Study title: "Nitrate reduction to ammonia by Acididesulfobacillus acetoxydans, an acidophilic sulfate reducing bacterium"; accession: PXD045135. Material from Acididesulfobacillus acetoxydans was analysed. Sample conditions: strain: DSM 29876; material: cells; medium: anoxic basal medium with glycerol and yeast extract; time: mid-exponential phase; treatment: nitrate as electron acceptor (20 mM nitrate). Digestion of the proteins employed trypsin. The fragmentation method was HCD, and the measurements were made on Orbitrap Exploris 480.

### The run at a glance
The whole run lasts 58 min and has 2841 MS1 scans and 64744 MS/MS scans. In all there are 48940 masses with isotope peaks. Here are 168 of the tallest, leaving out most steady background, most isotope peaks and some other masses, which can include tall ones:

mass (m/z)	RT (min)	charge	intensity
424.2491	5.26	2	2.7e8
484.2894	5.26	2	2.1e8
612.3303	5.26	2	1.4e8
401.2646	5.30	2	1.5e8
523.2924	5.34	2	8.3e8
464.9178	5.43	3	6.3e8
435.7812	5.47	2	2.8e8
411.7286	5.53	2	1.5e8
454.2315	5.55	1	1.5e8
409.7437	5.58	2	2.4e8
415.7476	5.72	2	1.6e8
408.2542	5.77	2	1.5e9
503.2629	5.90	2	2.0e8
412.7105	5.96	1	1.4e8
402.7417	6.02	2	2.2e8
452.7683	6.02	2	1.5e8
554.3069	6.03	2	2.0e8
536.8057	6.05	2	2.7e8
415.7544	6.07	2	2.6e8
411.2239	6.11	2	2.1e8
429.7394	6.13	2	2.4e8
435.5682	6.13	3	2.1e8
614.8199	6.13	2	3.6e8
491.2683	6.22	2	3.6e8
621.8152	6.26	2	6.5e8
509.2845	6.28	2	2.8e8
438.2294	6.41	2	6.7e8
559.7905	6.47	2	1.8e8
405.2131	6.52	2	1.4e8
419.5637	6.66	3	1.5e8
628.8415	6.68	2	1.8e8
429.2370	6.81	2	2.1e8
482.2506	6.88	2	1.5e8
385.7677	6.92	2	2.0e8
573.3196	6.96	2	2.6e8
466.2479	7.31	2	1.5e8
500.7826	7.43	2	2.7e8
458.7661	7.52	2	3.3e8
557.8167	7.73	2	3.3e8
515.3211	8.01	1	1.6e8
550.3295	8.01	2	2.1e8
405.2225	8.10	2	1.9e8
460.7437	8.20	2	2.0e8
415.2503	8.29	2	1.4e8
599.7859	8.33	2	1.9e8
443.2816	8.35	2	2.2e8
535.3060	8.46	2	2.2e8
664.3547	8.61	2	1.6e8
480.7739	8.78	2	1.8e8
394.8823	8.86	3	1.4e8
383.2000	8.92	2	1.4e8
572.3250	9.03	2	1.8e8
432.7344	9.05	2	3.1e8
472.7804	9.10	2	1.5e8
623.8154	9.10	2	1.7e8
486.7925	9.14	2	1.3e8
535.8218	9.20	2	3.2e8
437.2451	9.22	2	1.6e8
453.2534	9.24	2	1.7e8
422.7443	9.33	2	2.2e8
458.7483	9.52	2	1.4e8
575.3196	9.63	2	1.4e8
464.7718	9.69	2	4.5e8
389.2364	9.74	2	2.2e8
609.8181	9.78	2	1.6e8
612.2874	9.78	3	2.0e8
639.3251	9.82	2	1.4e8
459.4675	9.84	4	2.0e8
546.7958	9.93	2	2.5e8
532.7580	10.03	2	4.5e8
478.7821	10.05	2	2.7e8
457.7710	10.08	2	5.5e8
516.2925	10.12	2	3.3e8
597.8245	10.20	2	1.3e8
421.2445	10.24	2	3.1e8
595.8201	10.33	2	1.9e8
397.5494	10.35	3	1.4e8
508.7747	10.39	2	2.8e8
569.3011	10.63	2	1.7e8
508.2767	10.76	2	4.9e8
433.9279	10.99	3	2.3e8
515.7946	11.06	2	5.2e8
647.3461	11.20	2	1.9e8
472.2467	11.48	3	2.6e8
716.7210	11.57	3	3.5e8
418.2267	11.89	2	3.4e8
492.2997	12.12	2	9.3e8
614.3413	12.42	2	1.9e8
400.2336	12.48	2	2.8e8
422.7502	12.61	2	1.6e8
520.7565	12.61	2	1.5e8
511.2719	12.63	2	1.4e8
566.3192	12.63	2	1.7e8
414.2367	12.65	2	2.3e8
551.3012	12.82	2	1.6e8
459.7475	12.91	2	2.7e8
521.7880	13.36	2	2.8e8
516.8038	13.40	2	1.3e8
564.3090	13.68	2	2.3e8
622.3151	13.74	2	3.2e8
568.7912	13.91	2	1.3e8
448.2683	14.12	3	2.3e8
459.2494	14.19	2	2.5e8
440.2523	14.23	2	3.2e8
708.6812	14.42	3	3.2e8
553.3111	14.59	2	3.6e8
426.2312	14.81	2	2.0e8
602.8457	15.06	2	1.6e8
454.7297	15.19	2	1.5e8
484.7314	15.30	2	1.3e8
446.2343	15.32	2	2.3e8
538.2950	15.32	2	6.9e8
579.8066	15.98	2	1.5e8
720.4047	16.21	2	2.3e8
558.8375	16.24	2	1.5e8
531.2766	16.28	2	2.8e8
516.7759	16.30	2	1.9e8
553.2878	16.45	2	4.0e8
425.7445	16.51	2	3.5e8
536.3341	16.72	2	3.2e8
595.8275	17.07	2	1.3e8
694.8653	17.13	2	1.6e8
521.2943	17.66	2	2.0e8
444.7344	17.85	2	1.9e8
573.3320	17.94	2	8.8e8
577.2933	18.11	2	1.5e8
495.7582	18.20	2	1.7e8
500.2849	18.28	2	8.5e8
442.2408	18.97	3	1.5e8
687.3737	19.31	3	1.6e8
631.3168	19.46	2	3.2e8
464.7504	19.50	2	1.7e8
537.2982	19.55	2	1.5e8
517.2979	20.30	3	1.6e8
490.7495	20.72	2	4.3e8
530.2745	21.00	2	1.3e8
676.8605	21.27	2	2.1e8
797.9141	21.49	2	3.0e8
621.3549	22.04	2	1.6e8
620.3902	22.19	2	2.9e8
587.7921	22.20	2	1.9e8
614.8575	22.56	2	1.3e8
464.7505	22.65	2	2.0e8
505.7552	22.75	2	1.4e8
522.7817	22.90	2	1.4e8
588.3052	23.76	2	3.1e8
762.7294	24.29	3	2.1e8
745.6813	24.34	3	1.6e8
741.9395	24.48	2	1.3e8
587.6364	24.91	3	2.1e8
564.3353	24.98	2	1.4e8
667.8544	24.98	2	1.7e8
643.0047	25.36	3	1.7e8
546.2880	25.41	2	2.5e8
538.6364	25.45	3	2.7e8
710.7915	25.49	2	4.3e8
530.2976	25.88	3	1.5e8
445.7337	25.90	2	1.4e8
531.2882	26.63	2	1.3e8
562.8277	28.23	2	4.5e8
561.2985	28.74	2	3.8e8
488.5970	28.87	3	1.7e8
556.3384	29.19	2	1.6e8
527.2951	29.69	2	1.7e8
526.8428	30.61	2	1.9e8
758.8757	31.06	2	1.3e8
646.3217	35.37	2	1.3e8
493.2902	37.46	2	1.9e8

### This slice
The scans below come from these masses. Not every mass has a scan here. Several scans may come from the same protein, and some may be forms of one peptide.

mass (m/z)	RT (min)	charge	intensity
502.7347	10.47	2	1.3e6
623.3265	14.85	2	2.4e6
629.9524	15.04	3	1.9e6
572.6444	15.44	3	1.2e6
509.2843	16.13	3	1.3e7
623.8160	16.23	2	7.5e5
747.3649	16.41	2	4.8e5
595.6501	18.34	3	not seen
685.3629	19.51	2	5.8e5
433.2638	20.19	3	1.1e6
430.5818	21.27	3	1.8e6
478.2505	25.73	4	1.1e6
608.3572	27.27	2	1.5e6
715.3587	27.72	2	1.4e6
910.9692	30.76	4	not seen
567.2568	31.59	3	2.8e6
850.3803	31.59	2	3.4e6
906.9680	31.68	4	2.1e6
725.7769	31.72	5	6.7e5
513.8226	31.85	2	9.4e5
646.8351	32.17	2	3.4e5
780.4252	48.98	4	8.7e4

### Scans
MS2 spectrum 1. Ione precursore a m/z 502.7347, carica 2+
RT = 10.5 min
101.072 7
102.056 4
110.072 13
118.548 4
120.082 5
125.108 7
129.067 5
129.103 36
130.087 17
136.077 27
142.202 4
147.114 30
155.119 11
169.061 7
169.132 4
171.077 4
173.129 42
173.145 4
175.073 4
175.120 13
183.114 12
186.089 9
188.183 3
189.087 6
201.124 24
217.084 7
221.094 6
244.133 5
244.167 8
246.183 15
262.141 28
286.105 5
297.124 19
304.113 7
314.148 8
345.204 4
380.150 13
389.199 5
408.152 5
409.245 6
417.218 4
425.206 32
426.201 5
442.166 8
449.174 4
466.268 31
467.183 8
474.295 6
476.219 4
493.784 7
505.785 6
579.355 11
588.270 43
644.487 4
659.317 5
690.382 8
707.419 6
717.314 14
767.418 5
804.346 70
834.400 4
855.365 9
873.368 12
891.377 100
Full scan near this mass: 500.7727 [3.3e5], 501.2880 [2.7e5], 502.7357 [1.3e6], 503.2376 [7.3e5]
Interpreted peaks: 147.11: y1, 262.14: y2, 425.21: y3, 588.27: y4, 717.31: y5, 804.35: y6, 891.38: y7, 201.12: b2, 129.10: y1-H2O, 130.09: y1-NH3, 244.13: y2-H2O, 873.37: y7-H2O, 183.11: b2-H2O, 173.13: a2, 175.07: internal SS, 189.09: internal SE-CO, 217.08: internal SE, 380.15: internal SEY, 442.17: internal YYD, 467.18: internal SSEY, 102.06: imm. E, 136.08: imm. Y
Best match: LSSEYYDK, very high
From: Probable membrane transporter protein (DEACI_0227, A0A8S0Y4G5)

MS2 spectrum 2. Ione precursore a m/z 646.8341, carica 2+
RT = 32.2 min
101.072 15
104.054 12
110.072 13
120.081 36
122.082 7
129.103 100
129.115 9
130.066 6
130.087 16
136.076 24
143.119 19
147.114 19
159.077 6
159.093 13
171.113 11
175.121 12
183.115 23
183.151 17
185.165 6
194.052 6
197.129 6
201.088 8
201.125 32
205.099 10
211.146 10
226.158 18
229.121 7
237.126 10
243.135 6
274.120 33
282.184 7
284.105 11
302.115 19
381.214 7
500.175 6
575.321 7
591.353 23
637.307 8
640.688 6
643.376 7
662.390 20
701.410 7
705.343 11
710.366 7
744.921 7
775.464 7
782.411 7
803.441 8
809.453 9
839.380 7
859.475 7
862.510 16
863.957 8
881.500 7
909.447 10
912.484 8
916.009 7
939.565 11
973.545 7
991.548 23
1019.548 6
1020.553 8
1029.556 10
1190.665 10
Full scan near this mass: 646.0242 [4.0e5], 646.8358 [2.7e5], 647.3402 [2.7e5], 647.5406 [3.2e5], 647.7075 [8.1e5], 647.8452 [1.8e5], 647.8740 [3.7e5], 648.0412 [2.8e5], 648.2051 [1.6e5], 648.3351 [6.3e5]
Interpreted peaks: 147.11: y1, 381.21: y3, 591.35: y5, 662.39: y6, 862.51: y8, 991.55: y9, 302.12: b2, 129.10: y1-H2O, 130.09: y1-NH3, 201.13: y2-NH3, 973.55: y9-H2O, 284.11: b2-H2O, 500.18: b4-H2O, 274.12: a2, 282.18: internal IAP, 136.08: imm. Y, 159.09: imm. W
Best match: DWESIAPLYAK, very high
From: Na+/Pi-cotransporter protein (DEACI_0312, A0A8S0Y1N0)

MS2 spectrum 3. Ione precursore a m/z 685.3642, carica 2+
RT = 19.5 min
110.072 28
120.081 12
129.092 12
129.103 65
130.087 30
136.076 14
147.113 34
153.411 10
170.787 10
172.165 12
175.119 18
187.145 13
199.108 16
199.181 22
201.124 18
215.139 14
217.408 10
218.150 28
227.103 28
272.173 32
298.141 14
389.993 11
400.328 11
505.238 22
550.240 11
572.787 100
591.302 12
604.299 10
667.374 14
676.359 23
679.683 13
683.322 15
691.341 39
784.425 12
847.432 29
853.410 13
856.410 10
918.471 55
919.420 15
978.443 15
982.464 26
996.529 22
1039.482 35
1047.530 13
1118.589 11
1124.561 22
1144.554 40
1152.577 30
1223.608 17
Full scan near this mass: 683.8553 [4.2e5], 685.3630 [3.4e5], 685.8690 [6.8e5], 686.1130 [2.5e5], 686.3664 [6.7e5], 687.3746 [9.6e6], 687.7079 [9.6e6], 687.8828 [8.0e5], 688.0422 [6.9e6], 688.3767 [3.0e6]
Interpreted peaks: 147.11: y1, 218.15: y2, 683.32: b5, 853.41: b7, 982.46: b8, 1039.48: b9, 1152.58: b10, 1223.61: b11, 129.10: y1-H2O, 130.09: y1-NH3, 201.12: y2-NH3, 1118.59: y10-NH3, 676.36: prec-H2O(2+), 120.08: imm. F, 136.08: imm. Y
Best match: FSRYELGEGLAK, very high
From: Elongation factor Ts (tsf, A0A8S0WQD7)
Further peaks fit a co-eluting peptide: LLPEAGVSVGESGR (2+), giving 175.12: y1, 505.24: y5, 691.34: y7, 847.43: y9, 918.47: y10

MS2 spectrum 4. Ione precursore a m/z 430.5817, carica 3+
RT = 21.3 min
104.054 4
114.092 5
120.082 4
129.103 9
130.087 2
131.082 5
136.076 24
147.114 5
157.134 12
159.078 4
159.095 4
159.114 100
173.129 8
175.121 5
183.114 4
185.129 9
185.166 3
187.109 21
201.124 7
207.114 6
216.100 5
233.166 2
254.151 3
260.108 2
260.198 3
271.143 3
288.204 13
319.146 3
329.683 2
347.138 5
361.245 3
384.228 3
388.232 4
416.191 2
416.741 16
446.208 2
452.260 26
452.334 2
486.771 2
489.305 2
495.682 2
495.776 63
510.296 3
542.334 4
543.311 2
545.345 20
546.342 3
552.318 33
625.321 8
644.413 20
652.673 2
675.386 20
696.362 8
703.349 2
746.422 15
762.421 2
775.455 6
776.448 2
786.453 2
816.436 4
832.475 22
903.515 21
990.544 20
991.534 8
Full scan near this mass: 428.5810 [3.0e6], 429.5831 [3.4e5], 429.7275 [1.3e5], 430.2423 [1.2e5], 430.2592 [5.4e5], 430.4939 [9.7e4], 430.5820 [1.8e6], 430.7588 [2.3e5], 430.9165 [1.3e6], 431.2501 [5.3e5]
Interpreted peaks: 175.12: y1, 288.20: y2, 545.35: y4, 644.41: y5, 775.46: y6, 388.23: y6(2+), 832.48: y7, 416.74: y7(2+), 903.52: y8, 452.26: y8(2+), 990.54: y9, 495.78: y9(2+), 552.32: y10(2+), 187.11: b2, 486.77: y9-H2O(2+), 543.31: y10-H2O(2+), 159.11: a2, 131.08: internal SA-CO, 159.08: internal SA, 173.13: internal IS-CO, 183.11: internal IS-H2O, 201.12: internal IS, 216.10: internal SAG, 260.11: internal AGM, 347.14: internal SAGM, 104.05: imm. M
Best match: SVISAGMVKELR, very high
From: Elongation factor Ts (tsf, A0A8S0WQD7)

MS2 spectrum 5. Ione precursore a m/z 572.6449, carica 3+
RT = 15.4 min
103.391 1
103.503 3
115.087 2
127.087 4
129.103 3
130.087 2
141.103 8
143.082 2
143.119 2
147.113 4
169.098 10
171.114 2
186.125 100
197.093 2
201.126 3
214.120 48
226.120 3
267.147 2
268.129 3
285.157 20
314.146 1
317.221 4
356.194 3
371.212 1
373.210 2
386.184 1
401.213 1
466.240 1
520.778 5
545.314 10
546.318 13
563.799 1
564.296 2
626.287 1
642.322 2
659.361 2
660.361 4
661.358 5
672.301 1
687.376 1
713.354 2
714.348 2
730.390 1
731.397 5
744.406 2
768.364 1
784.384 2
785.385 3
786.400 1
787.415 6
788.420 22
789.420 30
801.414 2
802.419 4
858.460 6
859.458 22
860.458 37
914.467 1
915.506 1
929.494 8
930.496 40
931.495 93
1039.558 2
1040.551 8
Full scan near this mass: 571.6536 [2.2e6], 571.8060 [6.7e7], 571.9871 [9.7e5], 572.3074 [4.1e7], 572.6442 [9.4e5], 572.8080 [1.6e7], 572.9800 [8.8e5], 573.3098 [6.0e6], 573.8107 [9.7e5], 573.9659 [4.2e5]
Interpreted peaks: 147.11: y1, 373.21: y3, 687.38: y6, 801.41: y7, 401.21: y7(2+), 744.41: y13(2+), 731.40: b6, 802.42: b7, 915.51: b8, 129.10: y1-H2O, 130.09: y1-NH3, 784.38: y7-NH3, 714.35: b6-NH3, 785.39: b7-NH3, 201.13: a2, 858.46: prec(2+)
Best match: DIFRAQALNEGKPEK, high
From: Elongation factor Ts (tsf, A0A8S0WQD7)

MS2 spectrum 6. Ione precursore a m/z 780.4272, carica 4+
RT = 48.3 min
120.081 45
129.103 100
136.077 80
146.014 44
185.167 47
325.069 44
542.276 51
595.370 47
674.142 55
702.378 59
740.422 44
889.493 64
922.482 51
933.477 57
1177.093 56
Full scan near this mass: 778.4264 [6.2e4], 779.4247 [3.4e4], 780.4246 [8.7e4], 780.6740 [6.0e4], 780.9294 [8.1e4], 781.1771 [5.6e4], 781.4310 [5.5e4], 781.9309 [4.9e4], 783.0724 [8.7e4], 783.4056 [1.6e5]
Interpreted peaks: -
Best match: no reliable match

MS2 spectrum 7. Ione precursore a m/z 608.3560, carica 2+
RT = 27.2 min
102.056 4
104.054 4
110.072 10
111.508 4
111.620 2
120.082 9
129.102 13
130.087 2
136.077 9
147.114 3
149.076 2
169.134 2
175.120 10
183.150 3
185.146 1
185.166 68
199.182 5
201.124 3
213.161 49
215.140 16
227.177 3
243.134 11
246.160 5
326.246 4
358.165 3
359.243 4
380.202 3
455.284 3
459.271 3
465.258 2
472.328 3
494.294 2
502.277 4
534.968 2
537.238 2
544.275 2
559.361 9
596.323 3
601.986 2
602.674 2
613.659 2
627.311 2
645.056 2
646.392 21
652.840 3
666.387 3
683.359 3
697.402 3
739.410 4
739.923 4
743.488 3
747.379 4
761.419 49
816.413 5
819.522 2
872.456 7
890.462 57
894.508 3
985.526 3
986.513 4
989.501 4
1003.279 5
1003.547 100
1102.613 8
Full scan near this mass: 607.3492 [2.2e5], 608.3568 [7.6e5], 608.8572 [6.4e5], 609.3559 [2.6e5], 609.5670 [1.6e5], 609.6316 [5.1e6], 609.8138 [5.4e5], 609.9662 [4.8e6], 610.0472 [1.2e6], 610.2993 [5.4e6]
Interpreted peaks: 175.12: y1, 246.16: y2, 359.24: y3, 472.33: y4, 559.36: y5, 646.39: y6, 761.42: y7, 890.46: y8, 1003.55: y9, 502.28: y9(2+), 1102.61: y10, 213.16: b2, 326.25: b3, 455.28: b4, 872.46: y8-H2O, 986.51: y9-NH3, 185.17: a2, 199.18: internal LL-CO, 201.12: internal SL, 215.14: internal LE-CO, 227.18: internal LL, 243.13: internal LE, 358.17: internal LED, 102.06: imm. E
Best match: LVLEDSSLLAR, very high
From: DNA primase (dnaG, A0A8S0XDF1)

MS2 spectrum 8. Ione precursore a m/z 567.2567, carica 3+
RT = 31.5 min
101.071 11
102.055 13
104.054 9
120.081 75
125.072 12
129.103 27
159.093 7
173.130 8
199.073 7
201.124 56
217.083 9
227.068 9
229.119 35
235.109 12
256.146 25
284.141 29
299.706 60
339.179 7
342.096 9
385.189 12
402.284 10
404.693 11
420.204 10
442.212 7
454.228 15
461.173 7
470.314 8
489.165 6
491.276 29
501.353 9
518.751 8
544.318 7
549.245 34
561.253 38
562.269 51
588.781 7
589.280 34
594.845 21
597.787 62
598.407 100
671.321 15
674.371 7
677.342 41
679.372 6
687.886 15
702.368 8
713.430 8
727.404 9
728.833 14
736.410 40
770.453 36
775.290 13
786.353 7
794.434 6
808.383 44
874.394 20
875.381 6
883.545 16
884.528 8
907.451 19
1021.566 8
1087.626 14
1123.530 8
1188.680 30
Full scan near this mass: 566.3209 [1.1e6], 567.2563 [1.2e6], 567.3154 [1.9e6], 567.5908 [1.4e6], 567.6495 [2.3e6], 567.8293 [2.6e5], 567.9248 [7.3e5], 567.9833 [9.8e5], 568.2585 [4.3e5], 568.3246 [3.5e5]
Interpreted peaks: 420.20: y3, 549.25: y4, 677.34: y5, 339.18: y5(2+), 808.38: y6, 404.69: y6(2+), 907.45: y7, 454.23: y7(2+), 518.75: y8(2+), 1123.53: y9, 562.27: y9(2+), 597.79: y10(2+), 671.32: y11(2+), 728.83: y12(2+), 786.35: y13(2+), 588.78: y10-H2O(2+), 227.07: b2-NH3, 342.10: b3-NH3, 489.17: b4-NH3, 775.29: b7-H2O, 101.07: a1, 561.25: prec-H2O(3+), 199.07: internal SE-H2O, 217.08: internal SE, 102.06: imm. E, 104.05: imm. M, 120.08: imm. F
Best match: QDDFASEVMKEMNR, very high
From: Elongation factor Ts (tsf, A0A8S0WQD7)
Further peaks fit a co-eluting peptide: VEPWTGFLGDPVVRK (3+), giving 229.12: b2, 402.28: y3, 501.35: y4, 598.41: y5, 713.43: y6, 770.45: y7, 883.55: y8, 1087.63: y10, 1188.68: y11

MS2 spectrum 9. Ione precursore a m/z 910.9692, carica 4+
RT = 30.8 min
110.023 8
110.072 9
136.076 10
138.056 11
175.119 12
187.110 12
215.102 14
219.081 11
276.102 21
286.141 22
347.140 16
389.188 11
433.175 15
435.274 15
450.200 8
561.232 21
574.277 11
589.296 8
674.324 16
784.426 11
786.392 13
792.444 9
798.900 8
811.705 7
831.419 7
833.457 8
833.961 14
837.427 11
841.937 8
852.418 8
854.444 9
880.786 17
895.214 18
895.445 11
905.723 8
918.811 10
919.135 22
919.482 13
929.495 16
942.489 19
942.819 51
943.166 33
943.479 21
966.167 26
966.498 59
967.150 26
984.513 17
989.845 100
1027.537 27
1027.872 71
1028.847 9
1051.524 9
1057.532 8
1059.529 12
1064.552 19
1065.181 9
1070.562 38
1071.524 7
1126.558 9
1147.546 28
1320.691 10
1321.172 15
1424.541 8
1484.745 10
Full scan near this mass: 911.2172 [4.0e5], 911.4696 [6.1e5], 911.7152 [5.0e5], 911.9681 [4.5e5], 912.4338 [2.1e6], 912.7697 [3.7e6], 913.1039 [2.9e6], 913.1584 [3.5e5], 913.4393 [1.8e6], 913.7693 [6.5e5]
Interpreted peaks: 175.12: y1, 435.27: y3, 792.44: y6, 929.50: y7, 833.46: y14(2+), 1320.69: y22(2+), 880.79: y22(3+), 918.81: y23(3+), 942.49: y24(3+), 966.17: y25(3+), 989.85: y26(3+), 1027.54: y27(3+), 215.10: b2, 286.14: b3, 433.18: b4, 561.23: b5, 674.32: b6, 187.11: a2, 347.14: internal AM(ox)Q, 389.19: internal M(ox)QI, 110.07: imm. H, 136.08: imm. Y, 833.96: y14(2+) iso1, 942.82: y24(3+) iso1, 966.50: y25(3+) iso1, 1027.87: y27(3+) iso1
Best match: DVAM(ox)QIAAANPQYVSREDVPAEVLQHNKDIFR, high
From: Elongation factor Ts (tsf, A0A8S0WQD7)

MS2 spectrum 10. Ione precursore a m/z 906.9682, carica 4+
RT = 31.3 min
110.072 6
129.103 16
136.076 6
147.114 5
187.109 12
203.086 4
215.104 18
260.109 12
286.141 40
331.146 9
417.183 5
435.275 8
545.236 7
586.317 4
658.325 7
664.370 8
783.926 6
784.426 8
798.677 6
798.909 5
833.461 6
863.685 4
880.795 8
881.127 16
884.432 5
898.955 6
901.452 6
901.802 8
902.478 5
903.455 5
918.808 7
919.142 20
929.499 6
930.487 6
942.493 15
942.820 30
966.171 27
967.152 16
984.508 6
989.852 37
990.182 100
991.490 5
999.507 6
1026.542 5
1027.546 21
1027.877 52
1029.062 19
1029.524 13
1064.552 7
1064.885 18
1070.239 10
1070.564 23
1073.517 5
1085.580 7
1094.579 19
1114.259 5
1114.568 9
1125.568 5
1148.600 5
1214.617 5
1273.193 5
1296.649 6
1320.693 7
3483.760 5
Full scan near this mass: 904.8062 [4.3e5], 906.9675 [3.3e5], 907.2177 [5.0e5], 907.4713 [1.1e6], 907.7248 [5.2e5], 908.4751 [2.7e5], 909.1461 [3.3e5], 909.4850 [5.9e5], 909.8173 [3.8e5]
Against scan 9, the neutral mass is about 16.00 Da lighter. Shared peaks include that scan's y14(2+), y22(2+), y22(3+), y23(3+), y24(3+), y25(3+), y26(3+) and y27(3+). Moved by the same mass: scan 9's b5 to 545.24, b6 to 658.33.
Interpreted peaks: 435.28: y3, 929.50: y7, 783.93: y13(2+), 833.46: y14(2+), 1320.69: y22(2+), 880.80: y22(3+), 918.81: y23(3+), 942.49: y24(3+), 966.17: y25(3+), 989.85: y26(3+), 1027.55: y27(3+), 1070.24: y28(3+), 215.10: b2, 286.14: b3, 417.18: b4, 545.24: b5, 658.33: b6, 187.11: a2, 902.48: prec-H2O(4+), 331.15: internal AMQ, 110.07: imm. H, 136.08: imm. Y, 784.43: y13(2+) iso1, 881.13: y22(3+) iso1, 919.14: y23(3+) iso1, 942.82: y24(3+) iso1, 990.18: y26(3+) iso1, 1027.88: y27(3+) iso1
Best match: DVAMQIAAANPQYVSREDVPAEVLQHNKDIFR, high
From: Elongation factor Ts (tsf, A0A8S0WQD7)

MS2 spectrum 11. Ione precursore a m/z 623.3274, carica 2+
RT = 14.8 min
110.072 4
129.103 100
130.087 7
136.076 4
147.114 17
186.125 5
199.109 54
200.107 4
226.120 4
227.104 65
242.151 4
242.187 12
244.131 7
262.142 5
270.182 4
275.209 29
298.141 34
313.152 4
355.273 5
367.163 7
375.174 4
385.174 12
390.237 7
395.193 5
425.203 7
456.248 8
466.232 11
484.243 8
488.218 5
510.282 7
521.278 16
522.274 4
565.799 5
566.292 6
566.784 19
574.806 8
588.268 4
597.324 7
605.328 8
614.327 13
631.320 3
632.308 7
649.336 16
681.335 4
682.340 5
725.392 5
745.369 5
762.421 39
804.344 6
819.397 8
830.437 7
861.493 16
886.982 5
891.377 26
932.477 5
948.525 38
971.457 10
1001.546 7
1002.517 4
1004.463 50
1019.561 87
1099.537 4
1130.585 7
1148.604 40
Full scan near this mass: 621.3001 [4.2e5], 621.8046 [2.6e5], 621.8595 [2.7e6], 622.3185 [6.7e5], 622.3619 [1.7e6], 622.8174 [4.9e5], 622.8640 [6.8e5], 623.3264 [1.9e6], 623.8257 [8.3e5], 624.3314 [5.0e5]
Compared with scan 1, this peptide measures about 241.19 Da heavier. The peaks in common include that scan's y1, y2, y3, y4, y6 and y7.
Interpreted peaks: 147.11: y1, 262.14: y2, 425.20: y3, 588.27: y4, 804.34: y6, 891.38: y7, 1004.46: y8, 566.78: y9(2+), 242.19: b2, 355.27: b3, 1099.54: b9, 129.10: y1-H2O, 130.09: y1-NH3, 244.13: y2-H2O, 484.24: b8-NH3(2+), 136.08: imm. Y
Best match: LKLSSEYYDK, very high
From: Probable membrane transporter protein (DEACI_0227, A0A8S0Y4G5)

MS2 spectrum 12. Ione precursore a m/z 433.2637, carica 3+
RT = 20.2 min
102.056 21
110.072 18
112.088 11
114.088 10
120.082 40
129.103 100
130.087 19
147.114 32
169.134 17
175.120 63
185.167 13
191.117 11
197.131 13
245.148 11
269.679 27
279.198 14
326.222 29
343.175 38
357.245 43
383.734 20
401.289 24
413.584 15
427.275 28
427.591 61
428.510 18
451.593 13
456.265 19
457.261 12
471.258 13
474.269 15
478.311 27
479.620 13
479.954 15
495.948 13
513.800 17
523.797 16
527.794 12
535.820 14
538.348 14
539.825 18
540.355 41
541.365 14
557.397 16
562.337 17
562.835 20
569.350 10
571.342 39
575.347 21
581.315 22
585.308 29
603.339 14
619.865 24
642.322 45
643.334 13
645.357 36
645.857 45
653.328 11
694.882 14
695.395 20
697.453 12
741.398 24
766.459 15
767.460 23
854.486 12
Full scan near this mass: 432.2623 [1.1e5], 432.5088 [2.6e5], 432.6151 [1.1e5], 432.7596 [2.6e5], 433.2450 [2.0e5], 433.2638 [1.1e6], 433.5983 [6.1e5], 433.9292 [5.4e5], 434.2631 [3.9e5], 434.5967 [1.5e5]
Interpreted peaks: 175.12: y1, 557.40: y4, 279.20: y4(2+), 357.25: y6(2+), 478.31: y8(2+), 535.82: y9(2+), 571.34: y10(2+), 343.18: b3, 456.27: b4, 585.31: b5, 642.32: b6, 741.40: b7, 854.49: b8, 562.34: b10(2+), 427.28: y3-NH3, 540.36: y4-NH3, 562.84: y10-NH3(2+), 427.59: prec-NH3(3+), 102.06: imm. E, 112.09: imm. R-NH3
Best match: RADLEGVLLRR, very high
From: Epoxyqueuosine reductase QueG (DEACI_1964, A0A8S0WPZ7)

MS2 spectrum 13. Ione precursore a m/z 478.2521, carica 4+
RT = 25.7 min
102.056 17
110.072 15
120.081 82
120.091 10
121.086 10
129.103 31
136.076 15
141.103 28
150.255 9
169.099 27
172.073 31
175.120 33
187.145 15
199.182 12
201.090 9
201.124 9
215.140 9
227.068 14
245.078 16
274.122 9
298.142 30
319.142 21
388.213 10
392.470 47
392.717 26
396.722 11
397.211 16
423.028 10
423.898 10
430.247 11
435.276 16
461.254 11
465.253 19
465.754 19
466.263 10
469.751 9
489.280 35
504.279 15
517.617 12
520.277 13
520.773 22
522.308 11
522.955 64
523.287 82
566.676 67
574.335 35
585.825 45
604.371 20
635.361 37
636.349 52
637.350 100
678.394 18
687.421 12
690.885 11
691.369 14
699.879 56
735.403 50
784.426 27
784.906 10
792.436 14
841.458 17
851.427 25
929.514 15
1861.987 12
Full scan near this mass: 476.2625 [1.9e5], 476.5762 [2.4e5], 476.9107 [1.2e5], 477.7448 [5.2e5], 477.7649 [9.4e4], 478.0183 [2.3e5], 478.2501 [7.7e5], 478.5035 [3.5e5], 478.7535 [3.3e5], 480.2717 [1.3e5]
Against scan 9, the neutral mass is about 1730.87 Da lighter. The peaks in common include scan 9's y1, y3 and y6.
Interpreted peaks: 175.12: y1, 435.28: y3, 678.39: y5, 792.44: y6, 396.72: y6(2+), 465.25: y7(2+), 585.83: y9(2+), 635.36: y10(2+), 699.88: y11(2+), 735.40: y12(2+), 522.96: y13(3+), 392.47: y13(4+), 245.08: b2, 388.21: y6-NH3(2+), 520.28: y8-H2O(2+), 520.77: y8-NH3(2+), 690.89: y11-H2O(2+), 691.37: y11-NH3(2+), 227.07: b2-H2O, 102.06: a1, 298.14: internal PAE, 397.21: internal VPAE, 110.07: imm. H, 120.08: imm. F, 121.09: imm. F iso1, 392.72: y13(4+) iso1, 465.75: y7(2+) iso1, 523.29: y13(3+) iso1
Best match: EDVPAEVLQHNKDIFR, very high
From: Elongation factor Ts (tsf, A0A8S0WQD7)

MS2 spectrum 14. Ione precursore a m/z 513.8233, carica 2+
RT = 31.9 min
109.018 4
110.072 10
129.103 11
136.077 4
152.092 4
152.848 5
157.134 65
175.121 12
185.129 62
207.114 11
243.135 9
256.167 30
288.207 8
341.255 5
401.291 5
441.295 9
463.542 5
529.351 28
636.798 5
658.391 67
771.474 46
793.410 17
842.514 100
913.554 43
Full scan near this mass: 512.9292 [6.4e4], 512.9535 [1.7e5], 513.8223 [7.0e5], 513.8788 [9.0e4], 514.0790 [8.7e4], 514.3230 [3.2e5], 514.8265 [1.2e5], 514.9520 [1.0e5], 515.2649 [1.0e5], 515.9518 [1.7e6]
Interpreted peaks: 175.12: y1, 288.21: y2, 401.29: y3, 529.35: y4, 658.39: y5, 771.47: y6, 842.51: y7, 913.55: y8, 185.13: b2, 256.17: b3, 157.13: a2, 243.14: internal LE
Best match: LAALEQLLR, very high
From: Epoxyqueuosine reductase QueG (DEACI_1964, A0A8S0WPZ7)

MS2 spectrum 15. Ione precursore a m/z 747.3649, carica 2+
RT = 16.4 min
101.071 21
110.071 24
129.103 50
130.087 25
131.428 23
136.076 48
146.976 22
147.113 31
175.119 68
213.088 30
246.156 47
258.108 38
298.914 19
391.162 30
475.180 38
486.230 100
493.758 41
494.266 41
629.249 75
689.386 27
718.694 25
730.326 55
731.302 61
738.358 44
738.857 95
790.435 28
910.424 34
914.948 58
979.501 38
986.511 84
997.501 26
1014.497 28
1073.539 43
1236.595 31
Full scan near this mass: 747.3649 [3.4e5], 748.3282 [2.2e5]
Interpreted peaks: 147.11: y1, 689.39: y6, 986.51: y9, 493.76: y9(2+), 1073.54: y10, 1236.60: y11, 258.11: b2, 129.10: y1-H2O, 130.09: y1-NH3, 101.07: a1, 738.36: prec-H2O(2+), 738.86: prec-NH3(2+), 136.08: imm. Y
Best match: QEYSPAEQDISVK, high
From: DNA primase (dnaG, A0A8S0XDF1)

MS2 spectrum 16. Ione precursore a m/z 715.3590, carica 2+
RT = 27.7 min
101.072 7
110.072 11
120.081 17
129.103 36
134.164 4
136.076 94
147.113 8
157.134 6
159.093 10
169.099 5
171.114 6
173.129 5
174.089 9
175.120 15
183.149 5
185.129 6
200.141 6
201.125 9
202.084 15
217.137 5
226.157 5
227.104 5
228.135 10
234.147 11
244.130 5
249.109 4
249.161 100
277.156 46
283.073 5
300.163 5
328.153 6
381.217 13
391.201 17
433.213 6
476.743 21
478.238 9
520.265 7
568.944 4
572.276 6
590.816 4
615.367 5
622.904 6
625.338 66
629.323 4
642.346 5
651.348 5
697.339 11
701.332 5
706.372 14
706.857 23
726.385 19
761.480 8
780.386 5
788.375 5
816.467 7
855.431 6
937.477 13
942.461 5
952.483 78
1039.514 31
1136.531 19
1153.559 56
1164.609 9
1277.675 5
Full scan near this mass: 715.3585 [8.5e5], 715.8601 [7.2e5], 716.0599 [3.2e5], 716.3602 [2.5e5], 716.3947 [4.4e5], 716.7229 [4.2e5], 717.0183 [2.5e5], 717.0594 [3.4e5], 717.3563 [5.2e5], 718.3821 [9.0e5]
Interpreted peaks: 147.11: y1, 234.15: y2, 381.22: y3, 625.34: y5, 726.39: y6, 855.43: y7, 952.48: y8, 476.74: y8(2+), 1039.51: y9, 520.27: y9(2+), 1153.56: y10, 277.16: b2, 391.20: b3, 478.24: b4, 129.10: y1-H2O, 1136.53: y10-NH3, 249.16: a2, 174.09: internal NS-CO, 200.14: internal LN-CO, 202.08: internal NS, 227.10: internal PE, 228.14: internal LN, 328.15: internal PET, 572.28: internal PETPF, 120.08: imm. F, 136.08: imm. Y
Best match: YLNSPETPFFSK, very high
From: DNA primase (dnaG, A0A8S0XDF1)

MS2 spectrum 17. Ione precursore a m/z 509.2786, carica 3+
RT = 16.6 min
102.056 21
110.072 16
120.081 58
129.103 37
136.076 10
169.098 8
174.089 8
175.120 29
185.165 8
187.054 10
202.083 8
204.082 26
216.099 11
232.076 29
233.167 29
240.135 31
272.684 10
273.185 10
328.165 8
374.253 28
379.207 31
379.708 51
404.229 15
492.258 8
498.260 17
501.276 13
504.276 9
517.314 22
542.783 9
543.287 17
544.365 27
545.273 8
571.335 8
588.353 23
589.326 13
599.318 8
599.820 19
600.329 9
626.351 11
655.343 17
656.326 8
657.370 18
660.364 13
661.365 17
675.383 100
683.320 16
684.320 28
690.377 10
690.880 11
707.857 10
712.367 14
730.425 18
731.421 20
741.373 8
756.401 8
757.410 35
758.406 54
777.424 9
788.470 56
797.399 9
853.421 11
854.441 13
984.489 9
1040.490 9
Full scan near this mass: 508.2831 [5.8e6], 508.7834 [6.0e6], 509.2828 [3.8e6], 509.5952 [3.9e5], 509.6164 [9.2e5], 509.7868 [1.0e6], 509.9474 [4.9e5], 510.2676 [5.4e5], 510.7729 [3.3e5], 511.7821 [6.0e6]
Compared with scan 3, this peptide measures about 156.10 Da heavier. Recurring here: that scan's b5 and b7. Moved by the same mass: that scan's y2 to 374.25 (y3 here).
Interpreted peaks: 175.12: y1, 374.25: y3, 544.37: y5, 272.68: y5(2+), 730.43: y7, 683.32: b5, 853.42: b7, 102.06: imm. E, 120.08: imm. F, 136.08: imm. Y
Best match: FSRYELGEGLAKR, very high
From: Elongation factor Ts (tsf, A0A8S0WQD7)

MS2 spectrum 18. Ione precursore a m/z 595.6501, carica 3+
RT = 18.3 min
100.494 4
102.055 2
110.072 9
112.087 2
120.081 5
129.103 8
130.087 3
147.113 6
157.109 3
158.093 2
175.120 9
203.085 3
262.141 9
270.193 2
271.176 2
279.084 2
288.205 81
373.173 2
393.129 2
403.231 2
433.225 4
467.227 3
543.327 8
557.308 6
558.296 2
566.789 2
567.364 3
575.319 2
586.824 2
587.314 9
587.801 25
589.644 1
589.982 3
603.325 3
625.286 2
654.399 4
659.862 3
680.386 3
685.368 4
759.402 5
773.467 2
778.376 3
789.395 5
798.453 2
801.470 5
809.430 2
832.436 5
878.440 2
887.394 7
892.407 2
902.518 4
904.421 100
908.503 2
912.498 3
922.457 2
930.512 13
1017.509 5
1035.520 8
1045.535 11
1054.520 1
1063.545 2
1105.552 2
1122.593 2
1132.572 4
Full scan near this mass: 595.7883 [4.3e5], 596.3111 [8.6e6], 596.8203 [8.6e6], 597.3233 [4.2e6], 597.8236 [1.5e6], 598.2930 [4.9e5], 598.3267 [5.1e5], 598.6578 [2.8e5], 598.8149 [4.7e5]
Interpreted peaks: 175.12: y1, 543.33: y5, 680.39: y6, 809.43: y7, 908.50: y8, 1122.59: y10, 659.86: y12(2+), 467.23: b4, 778.38: b7, 1105.55: b10, 157.11: y1-H2O, 158.09: y1-NH3, 589.64: prec-H2O(3+), 102.06: imm. E, 110.07: imm. H, 112.09: imm. R-NH3
Best match: HSELPVDVVEHPVATR, high
From: Probable membrane transporter protein (DEACI_0227, A0A8S0Y4G5)
Further peaks fit a co-eluting peptide: RLPTVSFEDK (2+), giving 147.11: y1, 262.14: y2, 270.19: b2, 567.36: b5, 625.29: y5, 654.40: b6, 801.47: b7, 922.46: y8, 930.51: b8, 1045.54: b9

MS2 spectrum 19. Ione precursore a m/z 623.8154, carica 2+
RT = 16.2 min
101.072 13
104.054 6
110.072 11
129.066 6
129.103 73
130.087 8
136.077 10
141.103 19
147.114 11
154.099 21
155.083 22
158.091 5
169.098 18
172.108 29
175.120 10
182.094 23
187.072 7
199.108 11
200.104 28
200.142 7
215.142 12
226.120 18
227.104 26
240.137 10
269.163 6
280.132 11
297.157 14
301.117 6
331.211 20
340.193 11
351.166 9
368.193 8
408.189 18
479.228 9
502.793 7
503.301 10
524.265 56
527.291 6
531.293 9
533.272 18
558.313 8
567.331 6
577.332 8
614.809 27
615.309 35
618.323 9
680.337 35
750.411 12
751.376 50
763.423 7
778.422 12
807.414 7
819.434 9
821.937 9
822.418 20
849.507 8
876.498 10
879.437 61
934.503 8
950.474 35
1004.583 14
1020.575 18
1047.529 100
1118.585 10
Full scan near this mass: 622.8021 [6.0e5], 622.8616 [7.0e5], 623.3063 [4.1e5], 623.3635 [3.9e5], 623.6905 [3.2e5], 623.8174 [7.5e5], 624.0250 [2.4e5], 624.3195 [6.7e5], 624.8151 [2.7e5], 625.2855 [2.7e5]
Interpreted peaks: 175.12: y1, 331.21: y3, 533.27: y5, 680.34: y6, 751.38: y7, 822.42: y8, 879.44: y9, 950.47: y10, 1047.53: y11, 524.27: y11(2+), 200.10: b2, 297.16: b3, 368.19: b4, 158.09: y1-NH3, 182.09: b2-H2O, 280.13: b3-NH3, 351.17: b4-NH3, 408.19: b5-NH3, 479.23: b6-NH3, 101.07: a1, 172.11: a2, 269.16: a3, 614.81: prec-H2O(2+), 615.31: prec-NH3(2+), 129.07: internal AG, 141.10: internal AP-CO, 169.10: internal AP, 226.12: internal PAG, 240.14: internal APA
Best match: QAPAGAAFSDVGR, very high
From: DNA primase (dnaG, A0A8S0XDF1)

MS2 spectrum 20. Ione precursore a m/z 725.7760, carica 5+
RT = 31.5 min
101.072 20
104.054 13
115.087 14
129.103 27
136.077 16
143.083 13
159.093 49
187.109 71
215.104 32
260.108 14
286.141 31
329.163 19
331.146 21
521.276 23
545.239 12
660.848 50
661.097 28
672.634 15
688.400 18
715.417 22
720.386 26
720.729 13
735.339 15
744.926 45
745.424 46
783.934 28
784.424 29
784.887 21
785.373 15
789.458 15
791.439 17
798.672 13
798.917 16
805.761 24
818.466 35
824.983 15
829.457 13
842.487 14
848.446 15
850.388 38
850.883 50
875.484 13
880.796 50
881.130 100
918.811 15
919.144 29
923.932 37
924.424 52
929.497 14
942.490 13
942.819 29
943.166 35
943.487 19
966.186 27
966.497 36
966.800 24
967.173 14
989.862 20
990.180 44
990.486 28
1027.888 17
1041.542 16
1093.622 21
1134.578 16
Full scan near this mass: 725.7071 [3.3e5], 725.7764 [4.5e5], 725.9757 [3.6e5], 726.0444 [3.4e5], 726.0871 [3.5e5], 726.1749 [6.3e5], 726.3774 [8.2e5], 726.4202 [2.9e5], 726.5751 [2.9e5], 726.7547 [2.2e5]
The same neutral mass as scan 10, at another charge and at about the same time. The peaks in common include scan 10's b3, b5, y7, y13(2+), y22(3+), y23(3+), y24(3+) and y26(3+).
Interpreted peaks: 929.50: y7, 783.93: y13(2+), 805.76: y20(3+), 848.45: y21(3+), 880.80: y22(3+), 918.81: y23(3+), 942.49: y24(3+), 989.86: y26(3+), 215.10: b2, 286.14: b3, 545.24: b5, 187.11: a2, 101.07: imm. Q, 104.05: imm. M, 136.08: imm. Y, 881.13: y22(3+) iso1, 919.14: y23(3+) iso1, 942.82: y24(3+) iso1
Best match: DVAMQIAAANPQYVSREDVPAEVLQHNKDIFR, high
From: Elongation factor Ts (tsf, A0A8S0WQD7)

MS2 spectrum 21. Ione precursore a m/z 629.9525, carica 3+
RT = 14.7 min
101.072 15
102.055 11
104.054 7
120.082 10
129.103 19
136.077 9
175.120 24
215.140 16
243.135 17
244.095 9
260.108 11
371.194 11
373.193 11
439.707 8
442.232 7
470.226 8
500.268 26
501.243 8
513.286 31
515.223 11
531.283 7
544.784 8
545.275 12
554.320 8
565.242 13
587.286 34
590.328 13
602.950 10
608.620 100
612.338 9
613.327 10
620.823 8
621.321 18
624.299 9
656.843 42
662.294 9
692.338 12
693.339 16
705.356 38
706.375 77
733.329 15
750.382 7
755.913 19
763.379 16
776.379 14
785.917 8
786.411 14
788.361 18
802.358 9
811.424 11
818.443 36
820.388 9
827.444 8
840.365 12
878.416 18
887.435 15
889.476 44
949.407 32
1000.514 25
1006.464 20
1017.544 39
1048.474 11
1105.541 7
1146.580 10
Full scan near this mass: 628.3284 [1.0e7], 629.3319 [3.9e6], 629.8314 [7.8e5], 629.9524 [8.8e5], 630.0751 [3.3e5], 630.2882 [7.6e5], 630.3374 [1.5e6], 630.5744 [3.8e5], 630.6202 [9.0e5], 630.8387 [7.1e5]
Interpreted peaks: 175.12: y1, 565.24: y4, 693.34: y5, 470.23: y7(2+), 515.22: b4, 662.29: b5, 733.33: b6, 949.41: b8, 1048.47: b9, 501.24: y4-CH4SO, 776.38: y6-CH4SO, 802.36: b7-H2O, 608.62: prec-CH4SO(3+), 101.07: imm. Q, 102.06: imm. E, 104.05: imm. M, 120.08: imm. F
Best match: RQDDFASEVM(ox)KEM(ox)NR, very high
From: Elongation factor Ts (tsf, A0A8S0WQD7)

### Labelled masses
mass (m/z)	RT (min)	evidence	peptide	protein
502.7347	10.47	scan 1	LSSEYYDK	Probable membrane transporter protein (A0A8S0Y4G5)
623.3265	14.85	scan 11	LKLSSEYYDK	Probable membrane transporter protein (A0A8S0Y4G5)
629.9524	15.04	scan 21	RQDDFASEVM(ox)KEM(ox)NR	tsf
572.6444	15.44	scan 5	DIFRAQALNEGKPEK	tsf
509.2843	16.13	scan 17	FSRYELGEGLAKR	tsf
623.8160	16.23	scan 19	QAPAGAAFSDVGR	dnaG
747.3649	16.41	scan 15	QEYSPAEQDISVK	dnaG
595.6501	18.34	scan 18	HSELPVDVVEHPVATR	Probable membrane transporter protein (A0A8S0Y4G5)
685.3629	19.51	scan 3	FSRYELGEGLAK	tsf
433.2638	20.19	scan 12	RADLEGVLLRR	Epoxyqueuosine reductase QueG (A0A8S0WPZ7)
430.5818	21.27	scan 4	SVISAGMVKELR	tsf
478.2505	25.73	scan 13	EDVPAEVLQHNKDIFR	tsf
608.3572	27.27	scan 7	LVLEDSSLLAR	dnaG
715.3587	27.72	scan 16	YLNSPETPFFSK	dnaG
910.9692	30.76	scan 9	DVAM(ox)QIAAANPQYVSREDVPAEVLQHNKDIFR	tsf
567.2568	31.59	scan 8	QDDFASEVMKEMNR	tsf
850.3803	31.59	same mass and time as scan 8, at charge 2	QDDFASEVMKEMNR	tsf
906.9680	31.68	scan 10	DVAMQIAAANPQYVSREDVPAEVLQHNKDIFR	tsf
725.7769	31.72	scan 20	DVAMQIAAANPQYVSREDVPAEVLQHNKDIFR	tsf
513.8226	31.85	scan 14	LAALEQLLR	Epoxyqueuosine reductase QueG (A0A8S0WPZ7)
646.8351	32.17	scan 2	DWESIAPLYAK	Na+/Pi-cotransporter protein (A0A8S0Y1N0)
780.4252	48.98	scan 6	unknown	-

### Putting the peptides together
- Scans 1, 11 and 18: 3 peptides of Probable membrane transporter protein (DEACI_0227, A0A8S0Y4G5). These scans cover residues 121-146 of its 277 residues.
- Scans 3, 4, 5, 8, 9, 10, 13, 17, 20 and 21: 8 peptides of Elongation factor Ts (tsf, A0A8S0WQD7). These scans cover residues 2-13, 97-139 and 191-217 of its 217 residues.
- Scans 7, 15, 16 and 19: 4 peptides of DNA primase (dnaG, A0A8S0XDF1). These scans cover residues 233-244, 444-456, 494-504 and 528-540 of its 618 residues.
- Scans 12 and 14: 2 peptides of Epoxyqueuosine reductase QueG (DEACI_1964, A0A8S0WPZ7). These scans cover residues 35-45 and 112-120 of its 450 residues.